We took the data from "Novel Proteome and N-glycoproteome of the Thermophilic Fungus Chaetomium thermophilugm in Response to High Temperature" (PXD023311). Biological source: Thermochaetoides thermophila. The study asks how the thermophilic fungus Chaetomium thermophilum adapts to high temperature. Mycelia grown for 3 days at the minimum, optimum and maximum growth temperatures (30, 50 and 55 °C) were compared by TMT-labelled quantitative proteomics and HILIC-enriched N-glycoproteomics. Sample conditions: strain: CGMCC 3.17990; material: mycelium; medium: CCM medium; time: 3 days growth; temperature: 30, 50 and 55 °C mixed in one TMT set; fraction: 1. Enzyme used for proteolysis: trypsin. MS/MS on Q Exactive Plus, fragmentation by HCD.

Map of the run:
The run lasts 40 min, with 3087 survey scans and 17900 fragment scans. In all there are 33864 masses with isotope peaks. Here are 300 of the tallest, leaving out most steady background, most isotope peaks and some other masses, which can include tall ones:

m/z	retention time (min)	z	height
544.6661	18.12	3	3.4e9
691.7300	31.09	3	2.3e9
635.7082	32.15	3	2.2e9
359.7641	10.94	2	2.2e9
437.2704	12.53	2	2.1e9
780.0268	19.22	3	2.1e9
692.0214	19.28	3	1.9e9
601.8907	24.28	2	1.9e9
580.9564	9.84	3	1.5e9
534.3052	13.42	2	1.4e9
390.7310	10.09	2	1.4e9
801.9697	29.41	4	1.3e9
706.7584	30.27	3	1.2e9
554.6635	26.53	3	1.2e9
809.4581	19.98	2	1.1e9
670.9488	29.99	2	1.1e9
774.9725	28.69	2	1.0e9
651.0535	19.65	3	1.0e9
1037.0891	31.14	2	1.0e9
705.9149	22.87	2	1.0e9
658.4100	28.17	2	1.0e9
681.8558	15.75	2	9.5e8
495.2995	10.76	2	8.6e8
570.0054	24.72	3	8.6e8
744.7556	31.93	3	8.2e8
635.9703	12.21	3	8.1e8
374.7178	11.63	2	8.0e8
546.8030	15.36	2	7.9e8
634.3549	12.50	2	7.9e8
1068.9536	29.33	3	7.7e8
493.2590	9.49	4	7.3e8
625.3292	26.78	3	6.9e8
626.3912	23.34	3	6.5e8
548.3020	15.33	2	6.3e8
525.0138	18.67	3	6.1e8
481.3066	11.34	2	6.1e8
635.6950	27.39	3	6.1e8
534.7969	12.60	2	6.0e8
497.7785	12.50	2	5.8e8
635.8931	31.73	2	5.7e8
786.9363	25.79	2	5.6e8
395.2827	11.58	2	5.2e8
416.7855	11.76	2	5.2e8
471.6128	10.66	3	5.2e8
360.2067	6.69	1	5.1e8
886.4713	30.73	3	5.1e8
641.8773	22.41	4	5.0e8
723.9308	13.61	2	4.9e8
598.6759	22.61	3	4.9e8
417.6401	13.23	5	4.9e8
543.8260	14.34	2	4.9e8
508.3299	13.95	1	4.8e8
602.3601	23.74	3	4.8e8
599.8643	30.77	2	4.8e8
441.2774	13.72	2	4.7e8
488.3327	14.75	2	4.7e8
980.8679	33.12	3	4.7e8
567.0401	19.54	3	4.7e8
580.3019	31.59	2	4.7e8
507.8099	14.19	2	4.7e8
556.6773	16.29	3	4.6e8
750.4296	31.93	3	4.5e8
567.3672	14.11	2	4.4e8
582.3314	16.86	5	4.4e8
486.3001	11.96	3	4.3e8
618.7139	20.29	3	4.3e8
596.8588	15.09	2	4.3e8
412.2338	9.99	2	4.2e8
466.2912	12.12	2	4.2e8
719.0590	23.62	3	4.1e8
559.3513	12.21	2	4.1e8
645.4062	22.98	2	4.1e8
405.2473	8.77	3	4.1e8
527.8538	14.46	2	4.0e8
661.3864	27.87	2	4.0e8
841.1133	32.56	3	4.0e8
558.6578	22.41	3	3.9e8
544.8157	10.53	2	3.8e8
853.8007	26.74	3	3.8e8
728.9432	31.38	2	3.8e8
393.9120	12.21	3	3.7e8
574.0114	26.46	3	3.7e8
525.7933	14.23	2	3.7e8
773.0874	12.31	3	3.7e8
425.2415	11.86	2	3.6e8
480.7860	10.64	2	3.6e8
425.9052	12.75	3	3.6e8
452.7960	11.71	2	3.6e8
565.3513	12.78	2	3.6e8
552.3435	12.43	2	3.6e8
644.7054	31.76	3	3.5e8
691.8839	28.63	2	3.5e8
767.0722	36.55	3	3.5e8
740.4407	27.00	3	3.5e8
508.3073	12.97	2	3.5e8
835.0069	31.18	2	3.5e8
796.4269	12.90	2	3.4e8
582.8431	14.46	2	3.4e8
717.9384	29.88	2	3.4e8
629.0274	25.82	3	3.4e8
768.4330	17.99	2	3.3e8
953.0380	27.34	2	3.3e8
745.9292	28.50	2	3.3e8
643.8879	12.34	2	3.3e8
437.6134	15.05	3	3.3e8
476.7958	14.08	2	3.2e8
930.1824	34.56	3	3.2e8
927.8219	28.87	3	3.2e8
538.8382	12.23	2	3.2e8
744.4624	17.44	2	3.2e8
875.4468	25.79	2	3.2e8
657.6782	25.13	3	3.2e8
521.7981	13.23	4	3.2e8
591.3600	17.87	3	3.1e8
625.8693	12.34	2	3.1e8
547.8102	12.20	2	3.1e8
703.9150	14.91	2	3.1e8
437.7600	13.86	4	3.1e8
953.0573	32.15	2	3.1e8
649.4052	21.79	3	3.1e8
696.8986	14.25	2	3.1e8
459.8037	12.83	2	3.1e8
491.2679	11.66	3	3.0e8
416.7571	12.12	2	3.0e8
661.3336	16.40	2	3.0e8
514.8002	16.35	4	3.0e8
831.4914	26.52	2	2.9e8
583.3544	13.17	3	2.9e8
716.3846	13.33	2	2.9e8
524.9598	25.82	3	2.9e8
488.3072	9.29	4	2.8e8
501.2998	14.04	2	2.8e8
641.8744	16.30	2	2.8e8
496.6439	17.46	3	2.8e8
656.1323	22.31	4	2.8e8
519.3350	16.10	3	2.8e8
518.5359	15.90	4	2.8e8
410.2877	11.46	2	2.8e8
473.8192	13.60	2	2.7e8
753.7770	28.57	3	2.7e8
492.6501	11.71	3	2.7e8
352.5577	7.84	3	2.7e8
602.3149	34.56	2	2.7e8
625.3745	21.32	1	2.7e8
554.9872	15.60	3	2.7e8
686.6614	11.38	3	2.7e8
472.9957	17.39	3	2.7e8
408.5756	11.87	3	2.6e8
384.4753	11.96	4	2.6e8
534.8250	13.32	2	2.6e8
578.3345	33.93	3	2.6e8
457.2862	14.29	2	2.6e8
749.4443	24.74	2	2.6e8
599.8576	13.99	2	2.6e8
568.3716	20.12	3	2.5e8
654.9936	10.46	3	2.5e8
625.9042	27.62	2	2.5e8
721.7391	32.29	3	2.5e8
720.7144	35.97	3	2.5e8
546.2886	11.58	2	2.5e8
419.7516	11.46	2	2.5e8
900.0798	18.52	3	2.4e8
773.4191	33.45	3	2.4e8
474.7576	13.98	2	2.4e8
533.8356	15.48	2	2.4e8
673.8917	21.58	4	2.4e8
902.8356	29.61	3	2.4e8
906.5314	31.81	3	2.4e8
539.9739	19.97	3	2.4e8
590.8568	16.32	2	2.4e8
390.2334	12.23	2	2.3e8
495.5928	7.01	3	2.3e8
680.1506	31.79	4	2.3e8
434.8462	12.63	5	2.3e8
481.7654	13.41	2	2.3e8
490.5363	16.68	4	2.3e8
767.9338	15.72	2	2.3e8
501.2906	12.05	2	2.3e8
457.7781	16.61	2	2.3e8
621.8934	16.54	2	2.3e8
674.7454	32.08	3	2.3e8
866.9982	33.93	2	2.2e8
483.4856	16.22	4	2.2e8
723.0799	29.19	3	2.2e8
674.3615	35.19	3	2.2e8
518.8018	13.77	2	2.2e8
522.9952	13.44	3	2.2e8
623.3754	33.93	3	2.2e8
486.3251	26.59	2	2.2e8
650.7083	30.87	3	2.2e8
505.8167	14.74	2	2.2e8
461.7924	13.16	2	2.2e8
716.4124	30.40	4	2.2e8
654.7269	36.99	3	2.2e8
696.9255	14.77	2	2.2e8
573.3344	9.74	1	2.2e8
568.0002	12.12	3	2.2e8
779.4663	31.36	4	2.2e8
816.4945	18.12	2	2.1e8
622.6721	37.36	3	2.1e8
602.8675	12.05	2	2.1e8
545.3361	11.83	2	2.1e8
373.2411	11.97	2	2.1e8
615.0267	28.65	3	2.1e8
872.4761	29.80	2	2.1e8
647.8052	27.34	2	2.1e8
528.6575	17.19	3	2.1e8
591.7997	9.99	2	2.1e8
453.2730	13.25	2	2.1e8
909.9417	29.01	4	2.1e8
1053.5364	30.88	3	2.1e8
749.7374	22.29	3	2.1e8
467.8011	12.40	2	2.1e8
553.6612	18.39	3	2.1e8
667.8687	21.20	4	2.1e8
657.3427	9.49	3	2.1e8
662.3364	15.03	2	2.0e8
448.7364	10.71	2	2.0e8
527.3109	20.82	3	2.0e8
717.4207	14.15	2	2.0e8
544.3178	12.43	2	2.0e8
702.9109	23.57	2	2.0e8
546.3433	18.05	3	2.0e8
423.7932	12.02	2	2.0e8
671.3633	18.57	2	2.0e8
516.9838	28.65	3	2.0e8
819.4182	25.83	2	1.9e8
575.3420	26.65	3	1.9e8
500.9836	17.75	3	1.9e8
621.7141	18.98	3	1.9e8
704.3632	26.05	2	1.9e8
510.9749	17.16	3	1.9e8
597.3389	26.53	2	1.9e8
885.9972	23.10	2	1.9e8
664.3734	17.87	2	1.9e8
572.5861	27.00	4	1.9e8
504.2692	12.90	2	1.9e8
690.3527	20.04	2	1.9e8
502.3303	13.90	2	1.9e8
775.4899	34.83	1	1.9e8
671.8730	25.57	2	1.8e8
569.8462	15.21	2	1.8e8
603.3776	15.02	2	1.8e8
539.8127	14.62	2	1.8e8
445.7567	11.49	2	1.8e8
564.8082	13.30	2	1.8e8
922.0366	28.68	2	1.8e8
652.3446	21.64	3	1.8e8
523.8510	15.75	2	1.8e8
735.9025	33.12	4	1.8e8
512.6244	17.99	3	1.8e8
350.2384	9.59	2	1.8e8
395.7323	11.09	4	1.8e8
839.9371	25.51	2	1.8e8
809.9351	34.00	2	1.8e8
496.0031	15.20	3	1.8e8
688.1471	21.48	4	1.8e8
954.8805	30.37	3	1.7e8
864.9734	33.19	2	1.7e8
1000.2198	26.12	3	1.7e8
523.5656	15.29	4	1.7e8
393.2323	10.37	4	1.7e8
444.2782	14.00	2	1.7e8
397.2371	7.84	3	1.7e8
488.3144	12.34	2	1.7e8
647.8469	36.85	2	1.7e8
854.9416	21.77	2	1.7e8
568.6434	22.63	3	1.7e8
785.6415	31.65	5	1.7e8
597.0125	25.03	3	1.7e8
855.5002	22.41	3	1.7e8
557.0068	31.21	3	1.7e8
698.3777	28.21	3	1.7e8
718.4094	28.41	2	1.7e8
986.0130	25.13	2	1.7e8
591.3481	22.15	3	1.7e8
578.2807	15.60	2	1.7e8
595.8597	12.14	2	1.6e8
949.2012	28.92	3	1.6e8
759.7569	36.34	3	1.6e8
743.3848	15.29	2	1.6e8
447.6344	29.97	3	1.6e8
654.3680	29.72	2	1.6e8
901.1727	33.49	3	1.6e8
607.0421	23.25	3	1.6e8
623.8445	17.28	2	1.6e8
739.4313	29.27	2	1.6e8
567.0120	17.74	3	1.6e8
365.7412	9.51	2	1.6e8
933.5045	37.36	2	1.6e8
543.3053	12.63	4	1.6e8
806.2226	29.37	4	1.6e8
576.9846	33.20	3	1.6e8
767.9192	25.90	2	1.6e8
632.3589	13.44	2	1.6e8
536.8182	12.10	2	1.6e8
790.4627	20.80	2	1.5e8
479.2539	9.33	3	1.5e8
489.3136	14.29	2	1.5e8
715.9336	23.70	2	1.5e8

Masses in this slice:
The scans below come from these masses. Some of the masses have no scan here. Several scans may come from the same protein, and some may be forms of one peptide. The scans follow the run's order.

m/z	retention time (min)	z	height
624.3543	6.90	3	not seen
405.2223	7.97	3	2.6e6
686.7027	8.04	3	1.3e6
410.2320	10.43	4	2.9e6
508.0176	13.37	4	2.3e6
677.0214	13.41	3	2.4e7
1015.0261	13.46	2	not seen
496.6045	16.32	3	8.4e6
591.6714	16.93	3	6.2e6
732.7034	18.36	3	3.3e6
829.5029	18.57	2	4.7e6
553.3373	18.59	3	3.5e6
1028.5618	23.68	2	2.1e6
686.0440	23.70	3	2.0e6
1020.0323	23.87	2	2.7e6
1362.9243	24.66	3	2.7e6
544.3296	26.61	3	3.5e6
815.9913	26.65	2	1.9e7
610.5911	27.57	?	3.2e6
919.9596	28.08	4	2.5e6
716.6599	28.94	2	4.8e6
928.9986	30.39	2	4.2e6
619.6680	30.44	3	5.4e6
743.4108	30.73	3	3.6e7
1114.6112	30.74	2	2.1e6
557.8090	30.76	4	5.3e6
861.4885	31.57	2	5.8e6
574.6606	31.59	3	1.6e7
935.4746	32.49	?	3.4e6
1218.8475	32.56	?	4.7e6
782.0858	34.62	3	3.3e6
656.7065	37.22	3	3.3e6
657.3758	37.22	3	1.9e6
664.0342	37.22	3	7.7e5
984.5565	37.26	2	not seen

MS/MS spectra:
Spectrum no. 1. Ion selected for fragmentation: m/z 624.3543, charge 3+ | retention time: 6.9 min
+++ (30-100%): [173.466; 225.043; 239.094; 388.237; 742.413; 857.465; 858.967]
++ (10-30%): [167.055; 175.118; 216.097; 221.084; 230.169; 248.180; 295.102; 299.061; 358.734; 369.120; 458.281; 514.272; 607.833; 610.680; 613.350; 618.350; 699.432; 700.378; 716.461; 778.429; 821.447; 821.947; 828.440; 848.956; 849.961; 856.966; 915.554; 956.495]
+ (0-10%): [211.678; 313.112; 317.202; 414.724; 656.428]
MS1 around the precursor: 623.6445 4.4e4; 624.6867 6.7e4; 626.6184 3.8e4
Explained peaks:
ion	m/z
y1 +R	175.12
y4 +PSK[TMT6plex]	716.46
y4^2+	358.73
y6 +AQ	915.55
y6^2+	458.28
y11^2+	742.41
b1 +[TMT6plex]-S	317.20
b2 +A	388.24
b4 +PQ	613.35
b5 +S	700.38
b6 +Q	828.44
b7 +Q	956.50
y4-NH3	699.43
precursor-H2O^3+	618.35
whole tag	230.17
Assignment: [TMT6plex]-SAPQSQQAQPSK[TMT6plex]R - 0.99

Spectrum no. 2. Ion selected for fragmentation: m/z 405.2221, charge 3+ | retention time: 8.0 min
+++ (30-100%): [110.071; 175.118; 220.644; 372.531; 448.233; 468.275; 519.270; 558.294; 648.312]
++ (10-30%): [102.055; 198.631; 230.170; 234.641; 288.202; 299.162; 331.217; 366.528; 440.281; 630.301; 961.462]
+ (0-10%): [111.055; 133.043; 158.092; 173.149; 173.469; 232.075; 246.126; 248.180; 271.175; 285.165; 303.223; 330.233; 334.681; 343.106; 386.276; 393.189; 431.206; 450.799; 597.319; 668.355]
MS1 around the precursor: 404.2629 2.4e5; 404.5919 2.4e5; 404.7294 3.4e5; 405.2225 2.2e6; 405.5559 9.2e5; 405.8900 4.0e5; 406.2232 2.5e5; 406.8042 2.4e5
Explained peaks: none
Assignment: unidentified

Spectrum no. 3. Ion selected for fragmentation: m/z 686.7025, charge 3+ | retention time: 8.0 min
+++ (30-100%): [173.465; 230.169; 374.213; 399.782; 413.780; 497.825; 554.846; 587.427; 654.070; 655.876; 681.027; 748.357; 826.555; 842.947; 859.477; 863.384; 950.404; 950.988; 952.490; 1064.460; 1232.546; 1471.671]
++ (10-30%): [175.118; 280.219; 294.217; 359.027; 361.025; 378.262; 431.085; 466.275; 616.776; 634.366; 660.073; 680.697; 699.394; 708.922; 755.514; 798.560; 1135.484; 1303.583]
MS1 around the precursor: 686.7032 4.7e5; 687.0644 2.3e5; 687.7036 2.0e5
Explained peaks:
ion	m/z
y1 +R	175.12
y3 +QA	374.21
y7	748.36
y8 +N[Deamidated]	863.38
y10 +NS	1064.46
y11 +A	1135.48
y12 +P	1232.55
y12^2+	616.78
y13 +A	1303.58
y15 +PA	1471.67
b1 +[TMT6plex]-K[TMT6plex]	587.43
b1^2+	294.22
b3 +PA	755.51
b3^2+	378.26
b4 +A	826.56
b4^2+	413.78
b6^2+ +PA	497.83
b7^2+ +N	554.85
b9^2+ +SN[Deamidated]	655.88
b10^2+ +S	699.39
b13^2+ +TAD	842.95
a4	798.56
precursor-H2O^3+	680.70
precursor-NH3^3+	681.03
whole tag	230.17
Assignment: [TMT6plex]-K[TMT6plex]PAAPANSN[Deamidated]STADQAR - 0.99

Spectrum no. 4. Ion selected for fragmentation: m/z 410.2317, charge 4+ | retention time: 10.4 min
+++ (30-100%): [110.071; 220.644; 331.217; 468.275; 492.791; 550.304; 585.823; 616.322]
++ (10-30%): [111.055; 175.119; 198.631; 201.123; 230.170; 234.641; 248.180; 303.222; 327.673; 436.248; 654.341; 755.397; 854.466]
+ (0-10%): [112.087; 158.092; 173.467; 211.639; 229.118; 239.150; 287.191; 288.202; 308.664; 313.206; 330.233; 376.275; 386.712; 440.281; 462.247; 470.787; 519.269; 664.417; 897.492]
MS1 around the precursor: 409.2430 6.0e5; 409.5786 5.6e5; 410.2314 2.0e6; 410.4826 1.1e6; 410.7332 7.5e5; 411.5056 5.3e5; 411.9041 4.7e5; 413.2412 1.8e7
Explained peaks:
ion	m/z
y1 +R	175.12
y4 +GMV	462.25
y5 +G	519.27
y6 +P	616.32
y6^2+	308.66
y7^2+ +R	386.71
y8^2+ +V	436.25
y9^2+ +I	492.79
y10^2+ +D	550.30
y11^2+ +A	585.82
b1 +[TMT6plex]-T	331.22
b2 +H	468.28
b2^2+	234.64
b4 +AD	654.34
b4^2+	327.67
y1-NH3	158.09
y7-NH3	755.40
y8-NH3	854.47
a1	303.22
a2	440.28
int(DI-CO)	201.12
int(DI)	229.12
imm H	110.07
imm R-NH3	112.09
whole tag	230.17
Assignment: [TMT6plex]-THADIVRPGGMVR - 0.99

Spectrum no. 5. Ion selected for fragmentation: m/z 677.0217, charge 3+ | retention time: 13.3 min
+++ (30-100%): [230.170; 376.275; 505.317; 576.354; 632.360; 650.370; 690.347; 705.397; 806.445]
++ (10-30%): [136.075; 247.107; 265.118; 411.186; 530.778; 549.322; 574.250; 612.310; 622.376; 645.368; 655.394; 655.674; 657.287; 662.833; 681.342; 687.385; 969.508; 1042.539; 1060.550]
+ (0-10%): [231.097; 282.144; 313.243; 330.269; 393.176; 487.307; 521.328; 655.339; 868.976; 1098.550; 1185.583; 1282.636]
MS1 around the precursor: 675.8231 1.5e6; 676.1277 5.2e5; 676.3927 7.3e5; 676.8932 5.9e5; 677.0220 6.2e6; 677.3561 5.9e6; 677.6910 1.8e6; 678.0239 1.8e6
Explained peaks:
ion	m/z
y1 +K[TMT6plex]	376.28
y2 +E	505.32
y3 +A	576.35
y4 +E	705.40
y5 +T	806.45
y6 +Y	969.51
y7 +E	1098.55
y8 +S	1185.58
y9 +P	1282.64
y10^2+ +P	690.35
y11^2+ +K[TMT6plex]	868.98
b3 +EYK[TMT6plex]	650.37
b7	1060.55
b7^2+	530.78
b8^2+ +Y	612.31
b9^2+ +T	662.83
y2-H2O	487.31
y4-H2O	687.39
y10-H2O^2+	681.34
b3-H2O	632.36
b7-H2O	1042.54
a2	265.12
a3	622.38
int(TE)	231.10
int(PPS)	282.14
int(PPSE)	411.19
int(YK[TMT6plex])	521.33
int(PPSEY)	574.25
imm Y	136.08
whole tag	230.17
Assignment: EYK[TMT6plex]PPSEYTEAEK[TMT6plex] - 0.99

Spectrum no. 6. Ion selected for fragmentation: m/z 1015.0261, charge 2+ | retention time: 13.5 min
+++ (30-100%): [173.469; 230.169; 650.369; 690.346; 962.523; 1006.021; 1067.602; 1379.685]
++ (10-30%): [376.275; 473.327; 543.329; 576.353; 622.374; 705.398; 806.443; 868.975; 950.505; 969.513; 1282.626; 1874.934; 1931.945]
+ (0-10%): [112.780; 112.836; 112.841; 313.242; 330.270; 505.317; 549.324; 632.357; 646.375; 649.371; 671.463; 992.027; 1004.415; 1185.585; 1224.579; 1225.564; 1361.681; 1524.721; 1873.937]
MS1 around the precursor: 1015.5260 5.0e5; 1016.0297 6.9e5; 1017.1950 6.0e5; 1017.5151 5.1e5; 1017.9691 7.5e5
Same neutral mass as scan 5, in a different charge state and at about the same time. Recurring here: that scan's y3, y4, y5, y6, y8, y9, y10^2+ and y11^2+.
Explained peaks:
ion	m/z
y1 +K[TMT6plex]	376.28
y2 +E	505.32
y3 +A	576.35
y4 +E	705.40
y5 +T	806.44
y6 +Y	969.51
y8 +SE	1185.59
y9 +P	1282.63
y10 +P	1379.69
y10^2+	690.35
y11^2+ +K[TMT6plex]	868.98
y12^2+ +Y	950.51
b3 +EYK[TMT6plex]	650.37
y10-H2O	1361.68
b3-H2O	632.36
a3	622.37
precursor-H2O^2+	1006.02
whole tag	230.17
Assignment: EYK[TMT6plex]PPSEYTEAEK[TMT6plex] - 0.99

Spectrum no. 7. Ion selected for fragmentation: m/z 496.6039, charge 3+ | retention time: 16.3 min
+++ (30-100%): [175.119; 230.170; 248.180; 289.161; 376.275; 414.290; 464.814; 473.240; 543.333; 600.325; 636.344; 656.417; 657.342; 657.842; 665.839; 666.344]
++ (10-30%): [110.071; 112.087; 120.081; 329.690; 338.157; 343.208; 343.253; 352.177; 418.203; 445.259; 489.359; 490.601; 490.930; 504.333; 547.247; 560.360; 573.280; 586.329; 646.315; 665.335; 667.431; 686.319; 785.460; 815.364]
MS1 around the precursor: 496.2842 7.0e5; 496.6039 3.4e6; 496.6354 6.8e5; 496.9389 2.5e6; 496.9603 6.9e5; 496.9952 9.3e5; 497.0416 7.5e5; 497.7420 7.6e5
Explained peaks:
ion	m/z
y1 +R	175.12
y2 +N	289.16
y3 +E	418.20
y4 +E	547.25
y5^2+ +R	352.18
y7^2+ +LE	473.24
y9^2+ +AE	573.28
b1 +[TMT6plex]-L	343.25
b2 +A	414.29
b3 +E	543.33
b4 +L	656.42
b5 +E	785.46
b8^2+ +REE	600.33
b9^2+ +N	657.34
y5-NH3	686.32
y6-NH3	815.36
precursor-H2O^3+	490.60
precursor-NH3^3+	490.93
imm R-NH3	112.09
whole tag	230.17
b9^2+ M+1	657.84
Assignment: [TMT6plex]-LAELEREENR - 0.99

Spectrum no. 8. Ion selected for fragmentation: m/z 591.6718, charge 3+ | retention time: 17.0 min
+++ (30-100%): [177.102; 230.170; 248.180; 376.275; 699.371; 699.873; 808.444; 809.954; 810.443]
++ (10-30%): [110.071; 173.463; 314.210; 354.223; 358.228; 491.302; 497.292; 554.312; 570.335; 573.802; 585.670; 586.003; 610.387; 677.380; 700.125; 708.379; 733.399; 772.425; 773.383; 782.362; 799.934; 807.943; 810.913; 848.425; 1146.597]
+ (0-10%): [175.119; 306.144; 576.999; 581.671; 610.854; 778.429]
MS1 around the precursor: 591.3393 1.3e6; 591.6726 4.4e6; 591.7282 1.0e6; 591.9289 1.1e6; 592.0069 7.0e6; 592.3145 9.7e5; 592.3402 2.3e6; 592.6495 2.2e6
Explained peaks:
ion	m/z
y1 +K[TMT6plex]	376.28
y2 +D	491.30
y3 +W	677.38
y4 +T	778.43
y8	1146.60
y8^2+	573.80
b1 +[TMT6plex]-Q	358.23
b3^2+ +IR	314.21
b10^2+	699.37
b3-NH3	610.39
b4-NH3^2+	354.22
precursor-H2O^3+	585.67
precursor-NH3^3+	586.00
whole tag	230.17
b10^2+ M+1	699.87
Assignment: [TMT6plex]-QIRPPSSTWDK[TMT6plex] - 0.99

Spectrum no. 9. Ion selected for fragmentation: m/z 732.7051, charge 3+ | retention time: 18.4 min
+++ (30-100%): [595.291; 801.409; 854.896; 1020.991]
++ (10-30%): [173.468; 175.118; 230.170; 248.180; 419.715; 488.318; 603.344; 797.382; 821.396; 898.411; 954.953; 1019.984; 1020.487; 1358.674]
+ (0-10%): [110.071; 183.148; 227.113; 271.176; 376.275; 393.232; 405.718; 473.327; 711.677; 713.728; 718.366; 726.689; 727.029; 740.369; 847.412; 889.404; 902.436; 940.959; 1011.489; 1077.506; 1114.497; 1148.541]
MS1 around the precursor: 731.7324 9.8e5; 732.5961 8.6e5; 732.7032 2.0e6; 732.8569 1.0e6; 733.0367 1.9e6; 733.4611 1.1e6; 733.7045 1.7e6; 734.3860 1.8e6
Explained peaks:
ion	m/z
y1 +R	175.12
y4 +SLL	488.32
y5 +D	603.34
y6 +D	718.37
y7 +E	847.41
y9 +TE	1077.51
y10 +A	1148.54
y12 +PI	1358.67
y14^2+ +SR	801.41
y16^2+ +SD	902.44
b1 +[TMT6plex]-Y	393.23
b3 +SD	595.29
b5^2+ +SR	419.72
b12^2+	797.38
b13^2+ +D	854.90
b14^2+ +S	898.41
b15^2+ +L	954.95
b16^2+ +L	1011.49
y2-NH3	271.18
b5-NH3	821.40
b14-H2O^2+	889.40
precursor-NH3^3+	727.03
whole tag	230.17
Assignment: [TMT6plex]-YSDSRPIATEEDDSLLR - 0.99

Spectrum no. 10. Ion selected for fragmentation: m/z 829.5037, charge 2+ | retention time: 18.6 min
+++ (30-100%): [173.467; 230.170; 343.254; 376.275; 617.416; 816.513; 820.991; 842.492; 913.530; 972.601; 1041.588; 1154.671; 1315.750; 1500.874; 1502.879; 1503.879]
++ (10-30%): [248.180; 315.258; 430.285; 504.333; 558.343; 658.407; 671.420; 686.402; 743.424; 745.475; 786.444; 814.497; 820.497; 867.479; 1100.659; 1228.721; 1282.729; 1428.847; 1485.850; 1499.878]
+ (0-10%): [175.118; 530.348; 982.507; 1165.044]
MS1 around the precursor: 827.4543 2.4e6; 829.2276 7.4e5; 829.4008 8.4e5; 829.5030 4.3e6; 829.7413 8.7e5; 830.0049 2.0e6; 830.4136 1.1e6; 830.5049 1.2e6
Explained peaks:
ion	m/z
y1 +K[TMT6plex]	376.28
y2 +Q	504.33
y3 +L	617.42
y4 +Q	745.48
y5 +A	816.51
y7 +GV	972.60
y8 +Q	1100.66
y9 +Q	1228.72
y10 +S	1315.75
b1 +[TMT6plex]-L	343.25
b2 +S	430.29
b3 +Q	558.34
b4 +Q	686.40
b5 +G	743.42
b6 +V	842.49
b7 +A	913.53
b8 +Q	1041.59
b9 +L	1154.67
b10 +Q	1282.73
a1	315.26
a3	530.35
a4	658.41
a6	814.50
precursor-H2O^2+	820.50
precursor-NH3^2+	820.99
whole tag	230.17
Assignment: [TMT6plex]-LSQQGVAQLQK[TMT6plex] - 0.99

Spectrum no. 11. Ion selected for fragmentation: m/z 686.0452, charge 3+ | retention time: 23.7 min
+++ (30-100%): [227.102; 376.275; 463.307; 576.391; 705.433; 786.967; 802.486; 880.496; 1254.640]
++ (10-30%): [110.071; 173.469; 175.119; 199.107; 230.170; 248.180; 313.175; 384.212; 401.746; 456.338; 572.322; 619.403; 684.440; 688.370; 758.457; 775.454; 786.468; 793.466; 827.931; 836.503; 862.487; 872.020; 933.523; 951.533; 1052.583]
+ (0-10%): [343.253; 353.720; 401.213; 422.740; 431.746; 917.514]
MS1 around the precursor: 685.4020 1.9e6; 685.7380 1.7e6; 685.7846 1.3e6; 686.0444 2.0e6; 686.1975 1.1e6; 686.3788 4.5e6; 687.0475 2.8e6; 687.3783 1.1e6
Explained peaks:
ion	m/z
y1 +K[TMT6plex]	376.28
y2 +S	463.31
y3 +L	576.39
y4 +E	705.43
y5 +P	802.49
y5^2+	401.75
y6 +D	917.51
b1 +[TMT6plex]-L	343.25
b2 +L	456.34
b3 +Y	619.40
b5 +SS	793.47
b6 +S	880.50
b7 +A	951.53
b8 +T	1052.58
b10 +SD	1254.64
b5-H2O	775.45
b6-H2O	862.49
b7-H2O	933.52
int(PE-CO)	199.11
int(PE)	227.10
whole tag	230.17
Assignment: [TMT6plex]-LLYSSSATSDPELSK[TMT6plex] - 0.99

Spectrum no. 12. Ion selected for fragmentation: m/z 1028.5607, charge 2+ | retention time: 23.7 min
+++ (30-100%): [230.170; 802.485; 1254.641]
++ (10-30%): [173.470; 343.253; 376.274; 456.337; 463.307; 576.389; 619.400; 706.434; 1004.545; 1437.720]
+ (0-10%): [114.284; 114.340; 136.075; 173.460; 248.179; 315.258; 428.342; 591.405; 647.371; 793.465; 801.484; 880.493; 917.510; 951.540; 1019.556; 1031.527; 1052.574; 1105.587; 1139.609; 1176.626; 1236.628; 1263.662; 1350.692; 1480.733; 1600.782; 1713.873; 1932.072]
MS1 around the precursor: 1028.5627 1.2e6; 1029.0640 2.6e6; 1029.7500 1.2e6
Same neutral mass as scan 11, at another charge and at about the same time. Shared peaks include scan 11's b7, b8, b10, y1, y2, y3, y5 and y6.
Explained peaks:
ion	m/z
y1 +K[TMT6plex]	376.27
y2 +S	463.31
y3 +L	576.39
y5 +PE	802.49
y6 +D	917.51
y7 +S	1004.55
y8 +T	1105.59
y9 +A	1176.63
y10 +S	1263.66
y11 +S	1350.69
y12 +S	1437.72
y13 +Y	1600.78
y14 +L	1713.87
b1 +[TMT6plex]-L	343.25
b2 +L	456.34
b3 +Y	619.40
b4 +S	706.43
b5 +S	793.47
b6 +S	880.49
b7 +A	951.54
b8 +T	1052.57
b9 +S	1139.61
b10 +D	1254.64
b12 +PE	1480.73
b10-H2O	1236.63
a1	315.26
a2	428.34
a3	591.41
precursor-H2O^2+	1019.56
imm Y	136.08
whole tag	230.17
Assignment: [TMT6plex]-LLYSSSATSDPELSK[TMT6plex] - 0.99

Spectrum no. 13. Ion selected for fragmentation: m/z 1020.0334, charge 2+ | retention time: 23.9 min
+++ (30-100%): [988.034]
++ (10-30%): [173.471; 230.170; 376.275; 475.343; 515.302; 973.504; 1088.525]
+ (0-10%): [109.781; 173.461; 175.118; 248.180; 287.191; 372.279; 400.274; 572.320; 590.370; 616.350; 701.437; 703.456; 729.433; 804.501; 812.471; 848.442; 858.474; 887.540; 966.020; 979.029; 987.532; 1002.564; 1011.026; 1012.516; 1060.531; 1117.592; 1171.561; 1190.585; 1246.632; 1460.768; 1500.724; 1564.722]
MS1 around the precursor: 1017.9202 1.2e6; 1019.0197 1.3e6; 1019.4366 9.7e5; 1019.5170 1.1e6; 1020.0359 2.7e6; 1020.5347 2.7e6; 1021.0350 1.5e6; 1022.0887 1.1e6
Explained peaks:
ion	m/z
y1 +K[TMT6plex]	376.28
y2 +V	475.34
y3 +D	590.37
y4 +I	703.46
y5 +T	804.50
b1 +[TMT6plex]-G	287.19
b2 +L	400.27
b3 +D	515.30
b4 +T	616.35
b5 +I	729.43
b6 +E	858.47
b7 +D	973.50
b8 +D	1088.53
b12	1564.72
y6-CH4SO	887.54
y7-CH4SO	1002.56
y8-CH4SO	1117.59
y9-CH4SO	1246.63
y11-CH4SO	1460.77
b9-CH4SO	1171.56
b12-CH4SO	1500.72
a2	372.28
a5	701.44
a8	1060.53
precursor-CH4SO^2+	988.03
precursor-H2O^2+	1011.03
whole tag	230.17
Assignment: [TMT6plex]-GLDTIEDDM[Oxidation]TIDVK[TMT6plex] - 0.99

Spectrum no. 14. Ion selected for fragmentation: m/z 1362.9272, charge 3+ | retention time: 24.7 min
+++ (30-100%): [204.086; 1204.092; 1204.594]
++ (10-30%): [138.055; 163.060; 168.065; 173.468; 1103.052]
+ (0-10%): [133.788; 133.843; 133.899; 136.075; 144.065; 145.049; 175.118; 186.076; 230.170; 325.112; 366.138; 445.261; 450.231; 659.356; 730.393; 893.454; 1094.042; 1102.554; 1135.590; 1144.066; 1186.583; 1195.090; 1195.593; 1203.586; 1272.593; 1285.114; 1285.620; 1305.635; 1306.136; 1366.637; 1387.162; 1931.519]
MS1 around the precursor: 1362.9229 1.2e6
Explained peaks:
ion	m/z
y1 +R	175.12
y4 +STS	450.23
b3 +[TMT6plex]-AGS	445.26
b5 +VD	659.36
b6 +A	730.39
b7 +Y	893.45
b10 +YTD	1272.59
HexNAc fragment	138.06
HexNAc fragment	144.07
HexNAc-2H2O	168.07
HexNAc-H2O	186.08
HexNAc	204.09
HexHexNAc	366.14
Y0^2+	1102.55
Y1^2+	1204.09
Y2^2+	1305.64
imm Y	136.08
whole tag	230.17
Y0^2+ M+1	1103.05
Y1^2+ M+1	1204.59
Y2^2+ M+1	1306.14
Assignment: [TMT6plex]-AGSVDAYYTDVIGNVSTSR with an N-glycan of about 1882 Da, composition not settled, taking the precursor as the M+1 isotope peak - 0.90

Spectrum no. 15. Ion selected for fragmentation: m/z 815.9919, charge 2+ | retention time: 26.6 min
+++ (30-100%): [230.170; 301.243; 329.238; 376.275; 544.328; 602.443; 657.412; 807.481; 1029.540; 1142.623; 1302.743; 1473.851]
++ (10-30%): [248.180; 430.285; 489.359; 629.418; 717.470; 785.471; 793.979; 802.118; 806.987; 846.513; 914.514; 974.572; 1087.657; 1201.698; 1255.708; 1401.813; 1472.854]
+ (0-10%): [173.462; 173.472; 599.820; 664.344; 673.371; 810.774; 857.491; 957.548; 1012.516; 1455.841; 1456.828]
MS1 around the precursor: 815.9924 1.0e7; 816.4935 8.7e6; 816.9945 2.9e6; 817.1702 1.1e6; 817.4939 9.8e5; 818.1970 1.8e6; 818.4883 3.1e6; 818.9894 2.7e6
Explained peaks:
ion	m/z
y1 +K[TMT6plex]	376.28
y2 +L	489.36
y3 +L	602.44
y4 +D	717.47
y5 +E	846.51
y6 +Q	974.57
y7 +L	1087.66
y8 +N	1201.70
y9 +T	1302.74
b1 +[TMT6plex]-V	329.24
b2 +T	430.29
b3 +N	544.33
b4 +L	657.41
b5 +Q	785.47
b6 +E	914.51
b7 +D	1029.54
b8 +L	1142.62
b9 +L	1255.71
y6-NH3	957.55
b7-NH3	1012.52
a1	301.24
a4	629.42
precursor-H2O^2+	806.99
precursor-NH3^2+	807.48
whole tag	230.17
Assignment: [TMT6plex]-VTNLQEDLLK[TMT6plex] - 0.99

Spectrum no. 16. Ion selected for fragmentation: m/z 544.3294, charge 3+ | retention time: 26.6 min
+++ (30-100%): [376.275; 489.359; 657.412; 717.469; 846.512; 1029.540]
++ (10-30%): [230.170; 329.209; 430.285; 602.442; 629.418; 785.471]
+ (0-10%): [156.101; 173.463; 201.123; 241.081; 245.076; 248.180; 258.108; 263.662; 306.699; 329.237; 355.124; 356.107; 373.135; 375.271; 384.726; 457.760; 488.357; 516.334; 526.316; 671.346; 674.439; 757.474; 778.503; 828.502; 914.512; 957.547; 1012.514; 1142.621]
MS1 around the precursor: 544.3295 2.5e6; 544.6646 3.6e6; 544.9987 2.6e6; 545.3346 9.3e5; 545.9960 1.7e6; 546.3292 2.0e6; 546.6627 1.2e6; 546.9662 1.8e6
The same neutral mass as scan 15, at another charge and at about the same time. The peaks in common include scan 15's b6, b7, b8, y1, y2, y3, y4 and y5.
Explained peaks:
ion	m/z
y1 +K[TMT6plex]	376.28
y2 +L	489.36
y3 +L	602.44
y4 +D	717.47
y5 +E	846.51
b1 +[TMT6plex]-V	329.24
b2 +T	430.29
b4 +NL	657.41
b5 +Q	785.47
b6 +E	914.51
b7 +D	1029.54
b8 +L	1142.62
y5-H2O	828.50
y6-NH3	957.55
b3-H2O	526.32
b7-NH3	1012.51
a3	516.33
a4	629.42
a5	757.47
int(ED)	245.08
int(QE)	258.11
int(QED-H2O)	355.12
int(QED)	373.14
whole tag	230.17
Assignment: [TMT6plex]-VTNLQEDLLK[TMT6plex] - 0.99

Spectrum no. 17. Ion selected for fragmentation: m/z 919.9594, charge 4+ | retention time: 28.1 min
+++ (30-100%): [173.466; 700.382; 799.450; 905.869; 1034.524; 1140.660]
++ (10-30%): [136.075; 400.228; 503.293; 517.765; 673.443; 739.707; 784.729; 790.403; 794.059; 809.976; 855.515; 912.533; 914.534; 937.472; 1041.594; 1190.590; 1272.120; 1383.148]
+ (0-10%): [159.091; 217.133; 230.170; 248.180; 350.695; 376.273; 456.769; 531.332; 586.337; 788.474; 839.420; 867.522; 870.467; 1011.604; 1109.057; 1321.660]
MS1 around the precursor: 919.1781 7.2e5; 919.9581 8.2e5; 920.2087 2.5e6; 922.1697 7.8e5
Explained peaks:
ion	m/z
y4	503.29
y7 +TAD	790.40
y8 +F	937.47
y9 +P	1034.52
y9^2+	517.77
b3 +[TMT6plex]-ENI	586.34
b4 +N	700.38
b5 +V	799.45
b6 +L	912.53
b7 +V	1011.60
b17^2+	1109.06
b17^3+	739.71
b18^2+ +Y	1190.59
b18^3+	794.06
b19^2+ +Y	1272.12
b20^2+ +V	1321.66
imm Y	136.08
whole tag	230.17
Assignment: [TMT6plex]-ENINVLVENVDNRPHDEYYVPFTADQLSR isolated at M+1 - 0.90

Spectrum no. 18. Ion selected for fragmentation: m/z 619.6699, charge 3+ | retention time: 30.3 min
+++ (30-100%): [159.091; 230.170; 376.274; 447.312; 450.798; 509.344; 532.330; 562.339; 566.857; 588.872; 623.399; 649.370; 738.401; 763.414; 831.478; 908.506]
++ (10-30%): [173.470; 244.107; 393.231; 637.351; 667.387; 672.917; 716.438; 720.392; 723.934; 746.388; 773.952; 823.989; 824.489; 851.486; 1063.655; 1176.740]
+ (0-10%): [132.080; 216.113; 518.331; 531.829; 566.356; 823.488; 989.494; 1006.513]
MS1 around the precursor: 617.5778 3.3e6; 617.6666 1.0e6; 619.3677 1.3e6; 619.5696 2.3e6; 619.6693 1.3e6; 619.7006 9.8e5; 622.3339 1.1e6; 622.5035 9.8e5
Explained peaks:
ion	m/z
y1 +K[TMT6plex]	376.27
y2 +A	447.31
y3 +D	562.34
y4 +S	649.37
y5 +N	763.41
y7 +GW	1006.51
b1 +[TMT6plex]-Y	393.23
b3 +PF	637.35
b4 +T	738.40
b5 +I	851.49
b6 +G	908.51
y5-NH3	746.39
y7-NH3	989.49
b4-H2O	720.39
a5	823.49
int(GW-CO)	216.11
int(GW)	244.11
imm W	159.09
whole tag	230.17
Assignment: [TMT6plex]-YPFTIGWNSDAK[TMT6plex] - 0.99

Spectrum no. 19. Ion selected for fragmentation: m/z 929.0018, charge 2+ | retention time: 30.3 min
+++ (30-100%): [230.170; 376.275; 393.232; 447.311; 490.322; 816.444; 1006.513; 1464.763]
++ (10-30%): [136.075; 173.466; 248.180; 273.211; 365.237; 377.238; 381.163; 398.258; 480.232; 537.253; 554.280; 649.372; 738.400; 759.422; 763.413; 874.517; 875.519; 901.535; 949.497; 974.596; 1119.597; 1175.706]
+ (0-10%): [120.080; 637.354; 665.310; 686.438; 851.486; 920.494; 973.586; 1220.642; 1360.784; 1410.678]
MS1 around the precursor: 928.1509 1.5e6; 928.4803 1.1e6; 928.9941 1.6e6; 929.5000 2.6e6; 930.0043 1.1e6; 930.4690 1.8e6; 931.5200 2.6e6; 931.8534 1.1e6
The same neutral mass as scan 18, at another charge and at about the same time. The peaks in common include that scan's b3, b4, b5, y1, y2, y4, y5 and y7.
Explained peaks:
ion	m/z
y1 +K[TMT6plex]	376.28
y2 +A	447.31
y4 +SD	649.37
y5 +N	763.41
y6 +W	949.50
y7 +G	1006.51
y8 +I	1119.60
y9 +T	1220.64
y11 +PF	1464.76
b1 +[TMT6plex]-Y	393.23
b3 +PF	637.35
b4 +T	738.40
b5 +I	851.49
b10	1410.68
a1	365.24
precursor-NH3^2+	920.49
imm F	120.08
imm Y	136.08
whole tag	230.17
Assignment: [TMT6plex]-YPFTIGWNSDAK[TMT6plex] - 0.99

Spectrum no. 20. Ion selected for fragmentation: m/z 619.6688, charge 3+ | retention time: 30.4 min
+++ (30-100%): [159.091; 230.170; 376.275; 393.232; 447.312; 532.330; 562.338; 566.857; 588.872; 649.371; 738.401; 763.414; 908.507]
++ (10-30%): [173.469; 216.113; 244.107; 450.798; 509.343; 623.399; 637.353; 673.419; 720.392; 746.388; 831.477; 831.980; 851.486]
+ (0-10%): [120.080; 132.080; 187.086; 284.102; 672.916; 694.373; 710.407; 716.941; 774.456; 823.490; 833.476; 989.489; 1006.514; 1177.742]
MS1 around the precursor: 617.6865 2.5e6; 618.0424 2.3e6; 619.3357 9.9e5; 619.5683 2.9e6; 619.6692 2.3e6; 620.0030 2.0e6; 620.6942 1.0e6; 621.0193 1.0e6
The same precursor as scan 18 and at about the same time. Recurring here: that scan's b5, b6, y1, y2, y3, y4, y5 and y7.
Explained peaks:
ion	m/z
y1 +K[TMT6plex]	376.28
y2 +A	447.31
y3 +D	562.34
y4 +S	649.37
y5 +N	763.41
y7 +GW	1006.51
b1 +[TMT6plex]-Y	393.23
b3 +PF	637.35
b4 +T	738.40
b5 +I	851.49
b6 +G	908.51
y5-NH3	746.39
y7-NH3	989.49
b4-H2O	720.39
b5-H2O	833.48
a4	710.41
a5	823.49
int(GW-CO)	216.11
int(GW)	244.11
imm F	120.08
imm W	159.09
whole tag	230.17
Assignment: [TMT6plex]-YPFTIGWNSDAK[TMT6plex] - 0.99

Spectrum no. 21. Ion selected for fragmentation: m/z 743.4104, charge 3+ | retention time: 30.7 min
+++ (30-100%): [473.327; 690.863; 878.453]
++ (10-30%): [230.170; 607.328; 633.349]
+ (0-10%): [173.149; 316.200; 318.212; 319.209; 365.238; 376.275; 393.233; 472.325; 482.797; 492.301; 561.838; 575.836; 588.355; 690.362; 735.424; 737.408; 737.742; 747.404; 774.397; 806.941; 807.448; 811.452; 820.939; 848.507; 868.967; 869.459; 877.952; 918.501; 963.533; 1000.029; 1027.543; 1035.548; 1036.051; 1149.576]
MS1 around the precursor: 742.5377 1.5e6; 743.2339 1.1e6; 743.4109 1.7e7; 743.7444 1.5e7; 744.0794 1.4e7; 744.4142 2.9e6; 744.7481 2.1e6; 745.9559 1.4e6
Explained peaks:
ion	m/z
y1 +K[TMT6plex]	376.28
y2 +P	473.33
y3 +D	588.36
y4 +F	735.42
y5 +L	848.51
y6 +D	963.53
y9^2+ +K[TMT6plex]WD	811.45
y10^2+ +D	868.97
y11^2+ +V	918.50
b1 +[TMT6plex]-Y	393.23
b2 +V	492.30
b3 +D	607.33
b4^2+ +K[TMT6plex]	482.80
b5^2+ +W	575.84
b6^2+ +D	633.35
b7^2+ +D	690.86
b8^2+ +L	747.40
b9^2+ +F	820.94
b10^2+ +D	878.45
a1	365.24
precursor-H2O^3+	737.41
precursor-NH3^3+	737.74
int(DK[TMT6plex]WD)	774.40
whole tag	230.17
Assignment: [TMT6plex]-YVDK[TMT6plex]WDDLFDPK[TMT6plex] - 0.99

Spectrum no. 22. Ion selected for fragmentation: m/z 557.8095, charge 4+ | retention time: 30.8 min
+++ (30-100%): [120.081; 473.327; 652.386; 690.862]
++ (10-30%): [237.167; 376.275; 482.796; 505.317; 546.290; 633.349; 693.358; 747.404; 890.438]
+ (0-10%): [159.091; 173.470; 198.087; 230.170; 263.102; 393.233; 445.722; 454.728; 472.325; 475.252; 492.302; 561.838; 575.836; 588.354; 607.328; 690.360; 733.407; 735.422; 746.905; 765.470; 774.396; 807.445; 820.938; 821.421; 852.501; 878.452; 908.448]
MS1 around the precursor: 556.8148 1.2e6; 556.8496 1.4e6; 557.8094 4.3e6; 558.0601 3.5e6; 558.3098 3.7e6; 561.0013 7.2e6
The same neutral mass as scan 21, in a different charge state and at about the same time. Recurring here: scan 21's b7^2+, b8^2+, b9^2+, b10^2+, y1, y2, y3 and y4.
Explained peaks:
ion	m/z
y1 +K[TMT6plex]	376.28
y2 +P	473.33
y2^2+	237.17
y3 +D	588.35
y4 +F	735.42
b1 +[TMT6plex]-Y	393.23
b2 +V	492.30
b3 +D	607.33
b4^2+ +K[TMT6plex]	482.80
b5^2+ +W	575.84
b6^2+ +D	633.35
b7^2+ +D	690.86
b8^2+ +L	747.40
b9^2+ +F	820.94
b10^2+ +D	878.45
int(FD)	263.10
int(DK[TMT6plex]WD)	774.40
imm F	120.08
imm W	159.09
whole tag	230.17
Assignment: [TMT6plex]-YVDK[TMT6plex]WDDLFDPK[TMT6plex] - 0.99
Apparently also in the isolation window: [TMT6plex]-NMAFQSIFEK[TMT6plex] (3+), giving b2 475.25, y2 505.32, b3 546.29, y3 652.39, b4 693.36, y4 765.47, b5 821.42, y5 852.50, b6 908.45

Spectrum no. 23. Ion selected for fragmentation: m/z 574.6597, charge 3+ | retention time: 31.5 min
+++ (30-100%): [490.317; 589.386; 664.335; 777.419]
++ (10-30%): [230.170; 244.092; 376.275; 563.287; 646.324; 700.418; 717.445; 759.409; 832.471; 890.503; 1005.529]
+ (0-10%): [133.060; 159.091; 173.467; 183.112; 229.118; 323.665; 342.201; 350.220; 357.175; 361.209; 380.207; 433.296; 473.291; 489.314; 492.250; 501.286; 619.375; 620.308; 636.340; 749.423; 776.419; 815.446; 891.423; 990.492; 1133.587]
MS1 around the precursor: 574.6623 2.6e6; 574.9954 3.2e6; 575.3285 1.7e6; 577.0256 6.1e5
Explained peaks:
ion	m/z
y1 +K[TMT6plex]	376.28
y2 +N	490.32
y3 +V	589.39
y4 +Q	717.45
y5 +D	832.47
b1 +[TMT6plex]-M	361.21
b2 +M	492.25
b3 +A	563.29
b4 +T	664.34
b5 +L	777.42
b6 +L	890.50
b7 +D	1005.53
b8 +Q	1133.59
y4-NH3	700.42
y5-NH3	815.45
b4-H2O	646.32
b5-H2O	759.41
a4	636.34
a5	749.42
int(LD)	229.12
int(DQ)	244.09
int(LLD)	342.20
int(LDQ)	357.18
whole tag	230.17
Assignment: [TMT6plex]-MMATLLDQVNK[TMT6plex] - 0.99

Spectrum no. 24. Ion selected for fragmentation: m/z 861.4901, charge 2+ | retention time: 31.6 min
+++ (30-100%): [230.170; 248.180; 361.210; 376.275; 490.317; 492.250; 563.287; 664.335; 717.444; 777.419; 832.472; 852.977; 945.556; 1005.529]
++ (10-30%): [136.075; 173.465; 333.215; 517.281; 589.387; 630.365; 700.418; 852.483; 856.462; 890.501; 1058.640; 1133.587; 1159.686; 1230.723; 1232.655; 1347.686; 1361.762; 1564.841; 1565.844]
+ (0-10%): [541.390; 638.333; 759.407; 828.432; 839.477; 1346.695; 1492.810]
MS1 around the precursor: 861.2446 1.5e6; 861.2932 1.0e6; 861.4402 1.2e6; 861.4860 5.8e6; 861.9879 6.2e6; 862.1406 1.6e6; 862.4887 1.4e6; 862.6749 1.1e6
The same neutral mass as scan 23, at another charge and at about the same time. Recurring here: that scan's b6, b7, b8, y1, y2, y3, y4 and y5.
Explained peaks:
ion	m/z
y1 +K[TMT6plex]	376.28
y2 +N	490.32
y3 +V	589.39
y4 +Q	717.44
y5 +D	832.47
y6 +L	945.56
y7 +L	1058.64
y8 +T	1159.69
y9 +A	1230.72
y10 +M	1361.76
b1 +[TMT6plex]-M	361.21
b2 +M	492.25
b3 +A	563.29
b4 +T	664.34
b5 +L	777.42
b6 +L	890.50
b7 +D	1005.53
b8 +Q	1133.59
b9 +V	1232.66
b10 +N	1346.70
y4-NH3	700.42
b5-H2O	759.41
a1	333.22
precursor-H2O^2+	852.48
precursor-NH3^2+	852.98
whole tag	230.17
b10 M+1	1347.69
Assignment: [TMT6plex]-MMATLLDQVNK[TMT6plex] - 0.99

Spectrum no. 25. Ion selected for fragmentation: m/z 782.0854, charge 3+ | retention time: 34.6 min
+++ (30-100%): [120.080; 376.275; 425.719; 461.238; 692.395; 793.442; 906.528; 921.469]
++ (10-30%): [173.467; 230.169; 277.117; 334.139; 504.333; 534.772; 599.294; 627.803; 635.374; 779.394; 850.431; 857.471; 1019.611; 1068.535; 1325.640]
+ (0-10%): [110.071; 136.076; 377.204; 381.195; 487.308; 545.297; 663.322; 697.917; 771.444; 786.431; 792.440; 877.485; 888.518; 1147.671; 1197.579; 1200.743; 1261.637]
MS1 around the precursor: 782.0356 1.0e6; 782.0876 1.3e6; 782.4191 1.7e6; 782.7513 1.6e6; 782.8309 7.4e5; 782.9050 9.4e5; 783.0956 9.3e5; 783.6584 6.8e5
Explained peaks:
ion	m/z
y1 +K[TMT6plex]	376.28
y2 +Q	504.33
y3 +M	635.37
y4 +G	692.40
y5 +T	793.44
y6 +L	906.53
y7 +L	1019.61
y9 +GA	1147.67
b1 +[TMT6plex]-M[Oxidation]	377.20
b3 +PA	545.30
b5 +SF	779.39
b6 +A	850.43
b7 +A	921.47
b8 +F	1068.54
b9 +E	1197.58
b11 +GA	1325.64
y2-NH3	487.31
y6-H2O	888.52
b6-CH4SO	786.43
b7-CH4SO	857.47
b11-CH4SO	1261.64
int(FE)	277.12
int(FEG)	334.14
imm F	120.08
whole tag	230.17
Assignment: [TMT6plex]-M[Oxidation]PASFAAFEGALLTGMQK[TMT6plex] - 0.99

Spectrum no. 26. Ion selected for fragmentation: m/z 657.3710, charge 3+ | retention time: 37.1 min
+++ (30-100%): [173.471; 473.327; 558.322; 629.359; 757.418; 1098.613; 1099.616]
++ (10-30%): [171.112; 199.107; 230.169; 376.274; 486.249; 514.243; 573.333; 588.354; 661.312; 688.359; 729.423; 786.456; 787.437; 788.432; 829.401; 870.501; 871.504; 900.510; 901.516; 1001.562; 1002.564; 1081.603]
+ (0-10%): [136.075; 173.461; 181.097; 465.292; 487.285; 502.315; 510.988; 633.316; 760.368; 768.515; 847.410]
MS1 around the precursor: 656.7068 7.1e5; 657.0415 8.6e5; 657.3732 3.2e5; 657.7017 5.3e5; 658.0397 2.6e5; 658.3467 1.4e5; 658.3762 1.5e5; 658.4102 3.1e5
Explained peaks:
ion	m/z
y5	573.33
y6 +D	688.36
y8 +LV	900.51
y9 +T	1001.56
y10 +P	1098.61
b2 +[TMT6plex]-AW	487.29
b3 +A	558.32
b4 +A	629.36
b5 +Q	757.42
b6 +I	870.50
a5	729.42
whole tag	230.17
b6 M+1	871.50
y8 M+1	901.52
y9 M+1	1002.56
y10 M+1	1099.62
Assignment: [TMT6plex]-AWAAQIPTLVDEVLGR isolated at M+2 - 0.90

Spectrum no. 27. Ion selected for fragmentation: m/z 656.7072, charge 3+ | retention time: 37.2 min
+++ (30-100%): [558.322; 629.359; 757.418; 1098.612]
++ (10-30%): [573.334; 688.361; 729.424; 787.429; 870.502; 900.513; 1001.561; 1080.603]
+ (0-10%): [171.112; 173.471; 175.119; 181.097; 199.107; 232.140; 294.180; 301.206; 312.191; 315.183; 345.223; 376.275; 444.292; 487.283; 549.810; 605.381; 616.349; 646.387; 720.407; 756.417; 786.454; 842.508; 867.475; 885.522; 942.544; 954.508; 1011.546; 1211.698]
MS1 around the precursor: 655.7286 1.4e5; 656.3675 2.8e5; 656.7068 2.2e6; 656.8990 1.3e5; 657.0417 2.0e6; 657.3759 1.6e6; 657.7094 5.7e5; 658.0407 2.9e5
Explained peaks:
ion	m/z
y1 +R	175.12
y2 +G	232.14
y3 +L	345.22
y4 +V	444.29
y5 +E	573.33
y6 +D	688.36
y7 +V	787.43
y8 +L	900.51
y9 +T	1001.56
y10 +P	1098.61
y10^2+	549.81
y11 +I	1211.70
b1 +[TMT6plex]-A	301.21
b2 +W	487.28
b3 +A	558.32
b4 +A	629.36
b5 +Q	757.42
b6 +I	870.50
y10-H2O	1080.60
a5	729.42
a6	842.51
int(LG)	171.11
int(PT-H2O)	181.10
int(PT)	199.11
int(IPT-H2O)	294.18
int(IPT)	312.19
Assignment: [TMT6plex]-AWAAQIPTLVDEVLGR - 0.99
Apparently also in the isolation window: [TMT6plex]-EGVTLGVGASFDTQK[TMT6plex] (3+), giving y1 376.28, y3 605.38, b4 616.35, y4 720.41, b6 786.45, y5 867.48, b7 885.52, b8 942.54, y6 954.51

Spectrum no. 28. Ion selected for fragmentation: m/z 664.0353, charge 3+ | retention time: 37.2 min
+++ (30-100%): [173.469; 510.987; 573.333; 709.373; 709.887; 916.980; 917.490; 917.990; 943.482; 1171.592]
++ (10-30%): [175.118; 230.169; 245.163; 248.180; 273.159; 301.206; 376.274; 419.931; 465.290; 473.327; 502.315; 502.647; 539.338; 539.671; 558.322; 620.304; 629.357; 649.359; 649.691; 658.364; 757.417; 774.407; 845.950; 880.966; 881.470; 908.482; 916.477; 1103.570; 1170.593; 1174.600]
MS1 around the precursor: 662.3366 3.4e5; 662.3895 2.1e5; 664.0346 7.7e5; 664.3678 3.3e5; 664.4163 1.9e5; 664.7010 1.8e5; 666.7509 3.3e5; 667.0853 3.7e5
Explained peaks:
ion	m/z
y1 +R	175.12
y5	573.33
b1 +[TMT6plex]-A	301.21
b3 +WA	558.32
b4 +A	629.36
b5 +Q	757.42
y10-NH3	1103.57
precursor-NH3^3+	658.36
whole tag	230.17
Assignment: [TMT6plex]-AWAAQIPTLVDEVLGR with a sodium ion in place of a proton (+21.982 Da); the site is not settled - 0.40

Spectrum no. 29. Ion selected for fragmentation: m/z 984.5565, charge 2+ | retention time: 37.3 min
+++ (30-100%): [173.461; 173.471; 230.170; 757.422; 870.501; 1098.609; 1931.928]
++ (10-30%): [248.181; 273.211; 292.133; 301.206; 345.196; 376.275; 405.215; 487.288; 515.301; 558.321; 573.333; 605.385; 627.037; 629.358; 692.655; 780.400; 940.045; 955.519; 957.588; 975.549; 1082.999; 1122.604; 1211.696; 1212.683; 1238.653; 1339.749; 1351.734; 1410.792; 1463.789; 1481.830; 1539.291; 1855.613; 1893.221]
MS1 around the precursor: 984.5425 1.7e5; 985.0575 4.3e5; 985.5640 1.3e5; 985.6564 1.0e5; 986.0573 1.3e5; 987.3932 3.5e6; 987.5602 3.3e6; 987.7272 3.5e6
Same neutral mass as scan 27, at another charge and at about the same time. The peaks in common include scan 27's b2, b3, b4, b5, b6, y5, y10 and y11.
Explained peaks:
ion	m/z
y5	573.33
y10	1098.61
y11 +I	1211.70
y12 +Q	1339.75
y13 +A	1410.79
y14 +A	1481.83
b1 +[TMT6plex]-A	301.21
b2 +W	487.29
b3 +A	558.32
b4 +A	629.36
b5 +Q	757.42
b6 +I	870.50
a1	273.21
precursor-H2O^2+	975.55
whole tag	230.17
Assignment: [TMT6plex]-AWAAQIPTLVDEVLGR - 0.90

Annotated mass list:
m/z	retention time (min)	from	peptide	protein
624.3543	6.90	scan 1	[TMT6plex]-SAPQSQQAQPSK[TMT6plex]R	HTH La-type RNA-binding domain-containing protein (G0S0G5)
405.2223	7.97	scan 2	no label	-
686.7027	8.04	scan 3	[TMT6plex]-K[TMT6plex]PAAPANSN[Deamidated]STADQAR	HTH La-type RNA-binding domain-containing protein (G0S0G5)
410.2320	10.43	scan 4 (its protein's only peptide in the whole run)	[TMT6plex]-THADIVRPGGMVR	Xylanolytic transcriptional activator regulatory domain-containing protein (G0S480) (rests on one peptide)
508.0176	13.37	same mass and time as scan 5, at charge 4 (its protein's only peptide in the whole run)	EYK[TMT6plex]PPSEYTEAEK[TMT6plex]	Putative nicotinamide mononucleotide transmembrane transporter protein (G0SD11) (rests on one peptide)
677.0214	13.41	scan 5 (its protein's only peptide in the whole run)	EYK[TMT6plex]PPSEYTEAEK[TMT6plex]	Putative nicotinamide mononucleotide transmembrane transporter protein (G0SD11) (rests on one peptide)
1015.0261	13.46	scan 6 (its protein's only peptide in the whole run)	EYK[TMT6plex]PPSEYTEAEK[TMT6plex]	Putative nicotinamide mononucleotide transmembrane transporter protein (G0SD11) (rests on one peptide)
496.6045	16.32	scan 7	[TMT6plex]-LAELEREENR	Hsp90 chaperone protein kinase-targeting subunit (G0S6B8)
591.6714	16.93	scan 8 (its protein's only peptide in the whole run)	[TMT6plex]-QIRPPSSTWDK[TMT6plex]	Uncharacterized protein (G0SB26) (rests on one peptide)
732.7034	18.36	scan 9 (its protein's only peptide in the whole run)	[TMT6plex]-YSDSRPIATEEDDSLLR	Uncharacterized protein (G0S5E0) (rests on one peptide)
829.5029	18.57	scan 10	[TMT6plex]-LSQQGVAQLQK[TMT6plex]	Exocyst complex component SEC5 (G0S5U5)
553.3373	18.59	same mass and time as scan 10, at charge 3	[TMT6plex]-LSQQGVAQLQK[TMT6plex]	Exocyst complex component SEC5 (G0S5U5)
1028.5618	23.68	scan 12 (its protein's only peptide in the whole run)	[TMT6plex]-LLYSSSATSDPELSK[TMT6plex]	Letm1 RBD domain-containing protein (G0S270) (rests on one peptide)
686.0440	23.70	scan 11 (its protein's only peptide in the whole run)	[TMT6plex]-LLYSSSATSDPELSK[TMT6plex]	Letm1 RBD domain-containing protein (G0S270) (rests on one peptide)
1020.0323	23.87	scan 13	[TMT6plex]-GLDTIEDDM[Oxidation]TIDVK[TMT6plex]	Squalene synthase (G0SAU6)
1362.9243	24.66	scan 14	[TMT6plex]-AGSVDAYYTDVIGNVSTSR with an N-glycan of about 1882 Da, composition not settled, taking the precursor as the M+1 isotope peak	Dolichyl-diphosphooligosaccharide--protein glycosyltransferase subunit 1 (G0SCG8)
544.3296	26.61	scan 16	[TMT6plex]-VTNLQEDLLK[TMT6plex]	Hsp90 chaperone protein kinase-targeting subunit (G0S6B8)
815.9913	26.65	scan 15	[TMT6plex]-VTNLQEDLLK[TMT6plex]	Hsp90 chaperone protein kinase-targeting subunit (G0S6B8)
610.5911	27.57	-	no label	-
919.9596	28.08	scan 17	[TMT6plex]-ENINVLVENVDNRPHDEYYVPFTADQLSR isolated at M+1	Dolichyl-diphosphooligosaccharide--protein glycosyltransferase subunit 1 (G0SCG8)
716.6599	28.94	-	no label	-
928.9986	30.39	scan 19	[TMT6plex]-YPFTIGWNSDAK[TMT6plex]	Dolichyl-diphosphooligosaccharide--protein glycosyltransferase subunit 1 (G0SCG8)
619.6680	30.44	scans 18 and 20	[TMT6plex]-YPFTIGWNSDAK[TMT6plex]	Dolichyl-diphosphooligosaccharide--protein glycosyltransferase subunit 1 (G0SCG8)
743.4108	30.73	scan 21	[TMT6plex]-YVDK[TMT6plex]WDDLFDPK[TMT6plex]	Squalene synthase (G0SAU6)
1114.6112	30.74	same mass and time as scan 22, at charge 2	[TMT6plex]-YVDK[TMT6plex]WDDLFDPK[TMT6plex]	Squalene synthase (G0SAU6)
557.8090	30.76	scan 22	[TMT6plex]-YVDK[TMT6plex]WDDLFDPK[TMT6plex]	Squalene synthase (G0SAU6)
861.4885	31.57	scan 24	[TMT6plex]-MMATLLDQVNK[TMT6plex]	Hsp90 chaperone protein kinase-targeting subunit (G0S6B8)
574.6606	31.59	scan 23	[TMT6plex]-MMATLLDQVNK[TMT6plex]	Hsp90 chaperone protein kinase-targeting subunit (G0S6B8)
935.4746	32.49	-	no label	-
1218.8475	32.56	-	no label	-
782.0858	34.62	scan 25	[TMT6plex]-M[Oxidation]PASFAAFEGALLTGMQK[TMT6plex]	Exocyst complex component SEC5 (G0S5U5)
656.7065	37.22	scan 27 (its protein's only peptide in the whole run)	[TMT6plex]-AWAAQIPTLVDEVLGR	LEM-like domain-containing protein (G0SET8) (rests on one peptide)
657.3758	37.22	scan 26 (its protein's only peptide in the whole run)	[TMT6plex]-AWAAQIPTLVDEVLGR isolated at M+2	LEM-like domain-containing protein (G0SET8) (rests on one peptide)
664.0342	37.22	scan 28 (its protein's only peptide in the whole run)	[TMT6plex]-AWAAQIPTLVDEVLGR with a sodium ion in place of a proton (+21.982 Da) (unlocalised) (only a guess)	LEM-like domain-containing protein (G0SET8), if the peptide is right (rests on one peptide)
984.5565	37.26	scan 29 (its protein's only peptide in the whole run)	[TMT6plex]-AWAAQIPTLVDEVLGR	LEM-like domain-containing protein (G0SET8) (rests on one peptide)

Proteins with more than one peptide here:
- Scans 1 and 3: 2 peptides of HTH La-type RNA-binding domain-containing protein (CTHT_0009940, G0S0G5, Chaetomium thermophilum). These scans cover residues 398-410 and 422-437 of its 1051 residues.
- Scans 7, 15, 16, 23 and 24: 3 peptides of Hsp90 chaperone protein kinase-targeting subunit (CTHT_0026190, G0S6B8, Chaetomium thermophilum). These scans cover residues 127-137, 164-173 and 175-184 of its 503 residues.
- Scans 10 and 25: 2 peptides of Exocyst complex component SEC5 (CTHT_0033650, G0S5U5, Chaetomium thermophilum). These scans cover residues 503-513 and 681-698 of its 1027 residues.
- Scans 13, 21 and 22: 2 peptides of Squalene synthase (CTHT_0047830, G0SAU6, Chaetomium thermophilum). These scans cover residues 80-93 and 249-260 of its 431 residues.
- Scans 14, 17, 18, 19 and 20: 3 peptides of Dolichyl-diphosphooligosaccharide--protein glycosyltransferase subunit 1 (CTHT_0057180, G0SCG8, Chaetomium thermophilum). These scans cover residues 50-78, 294-312 and 336-347 of its 487 residues.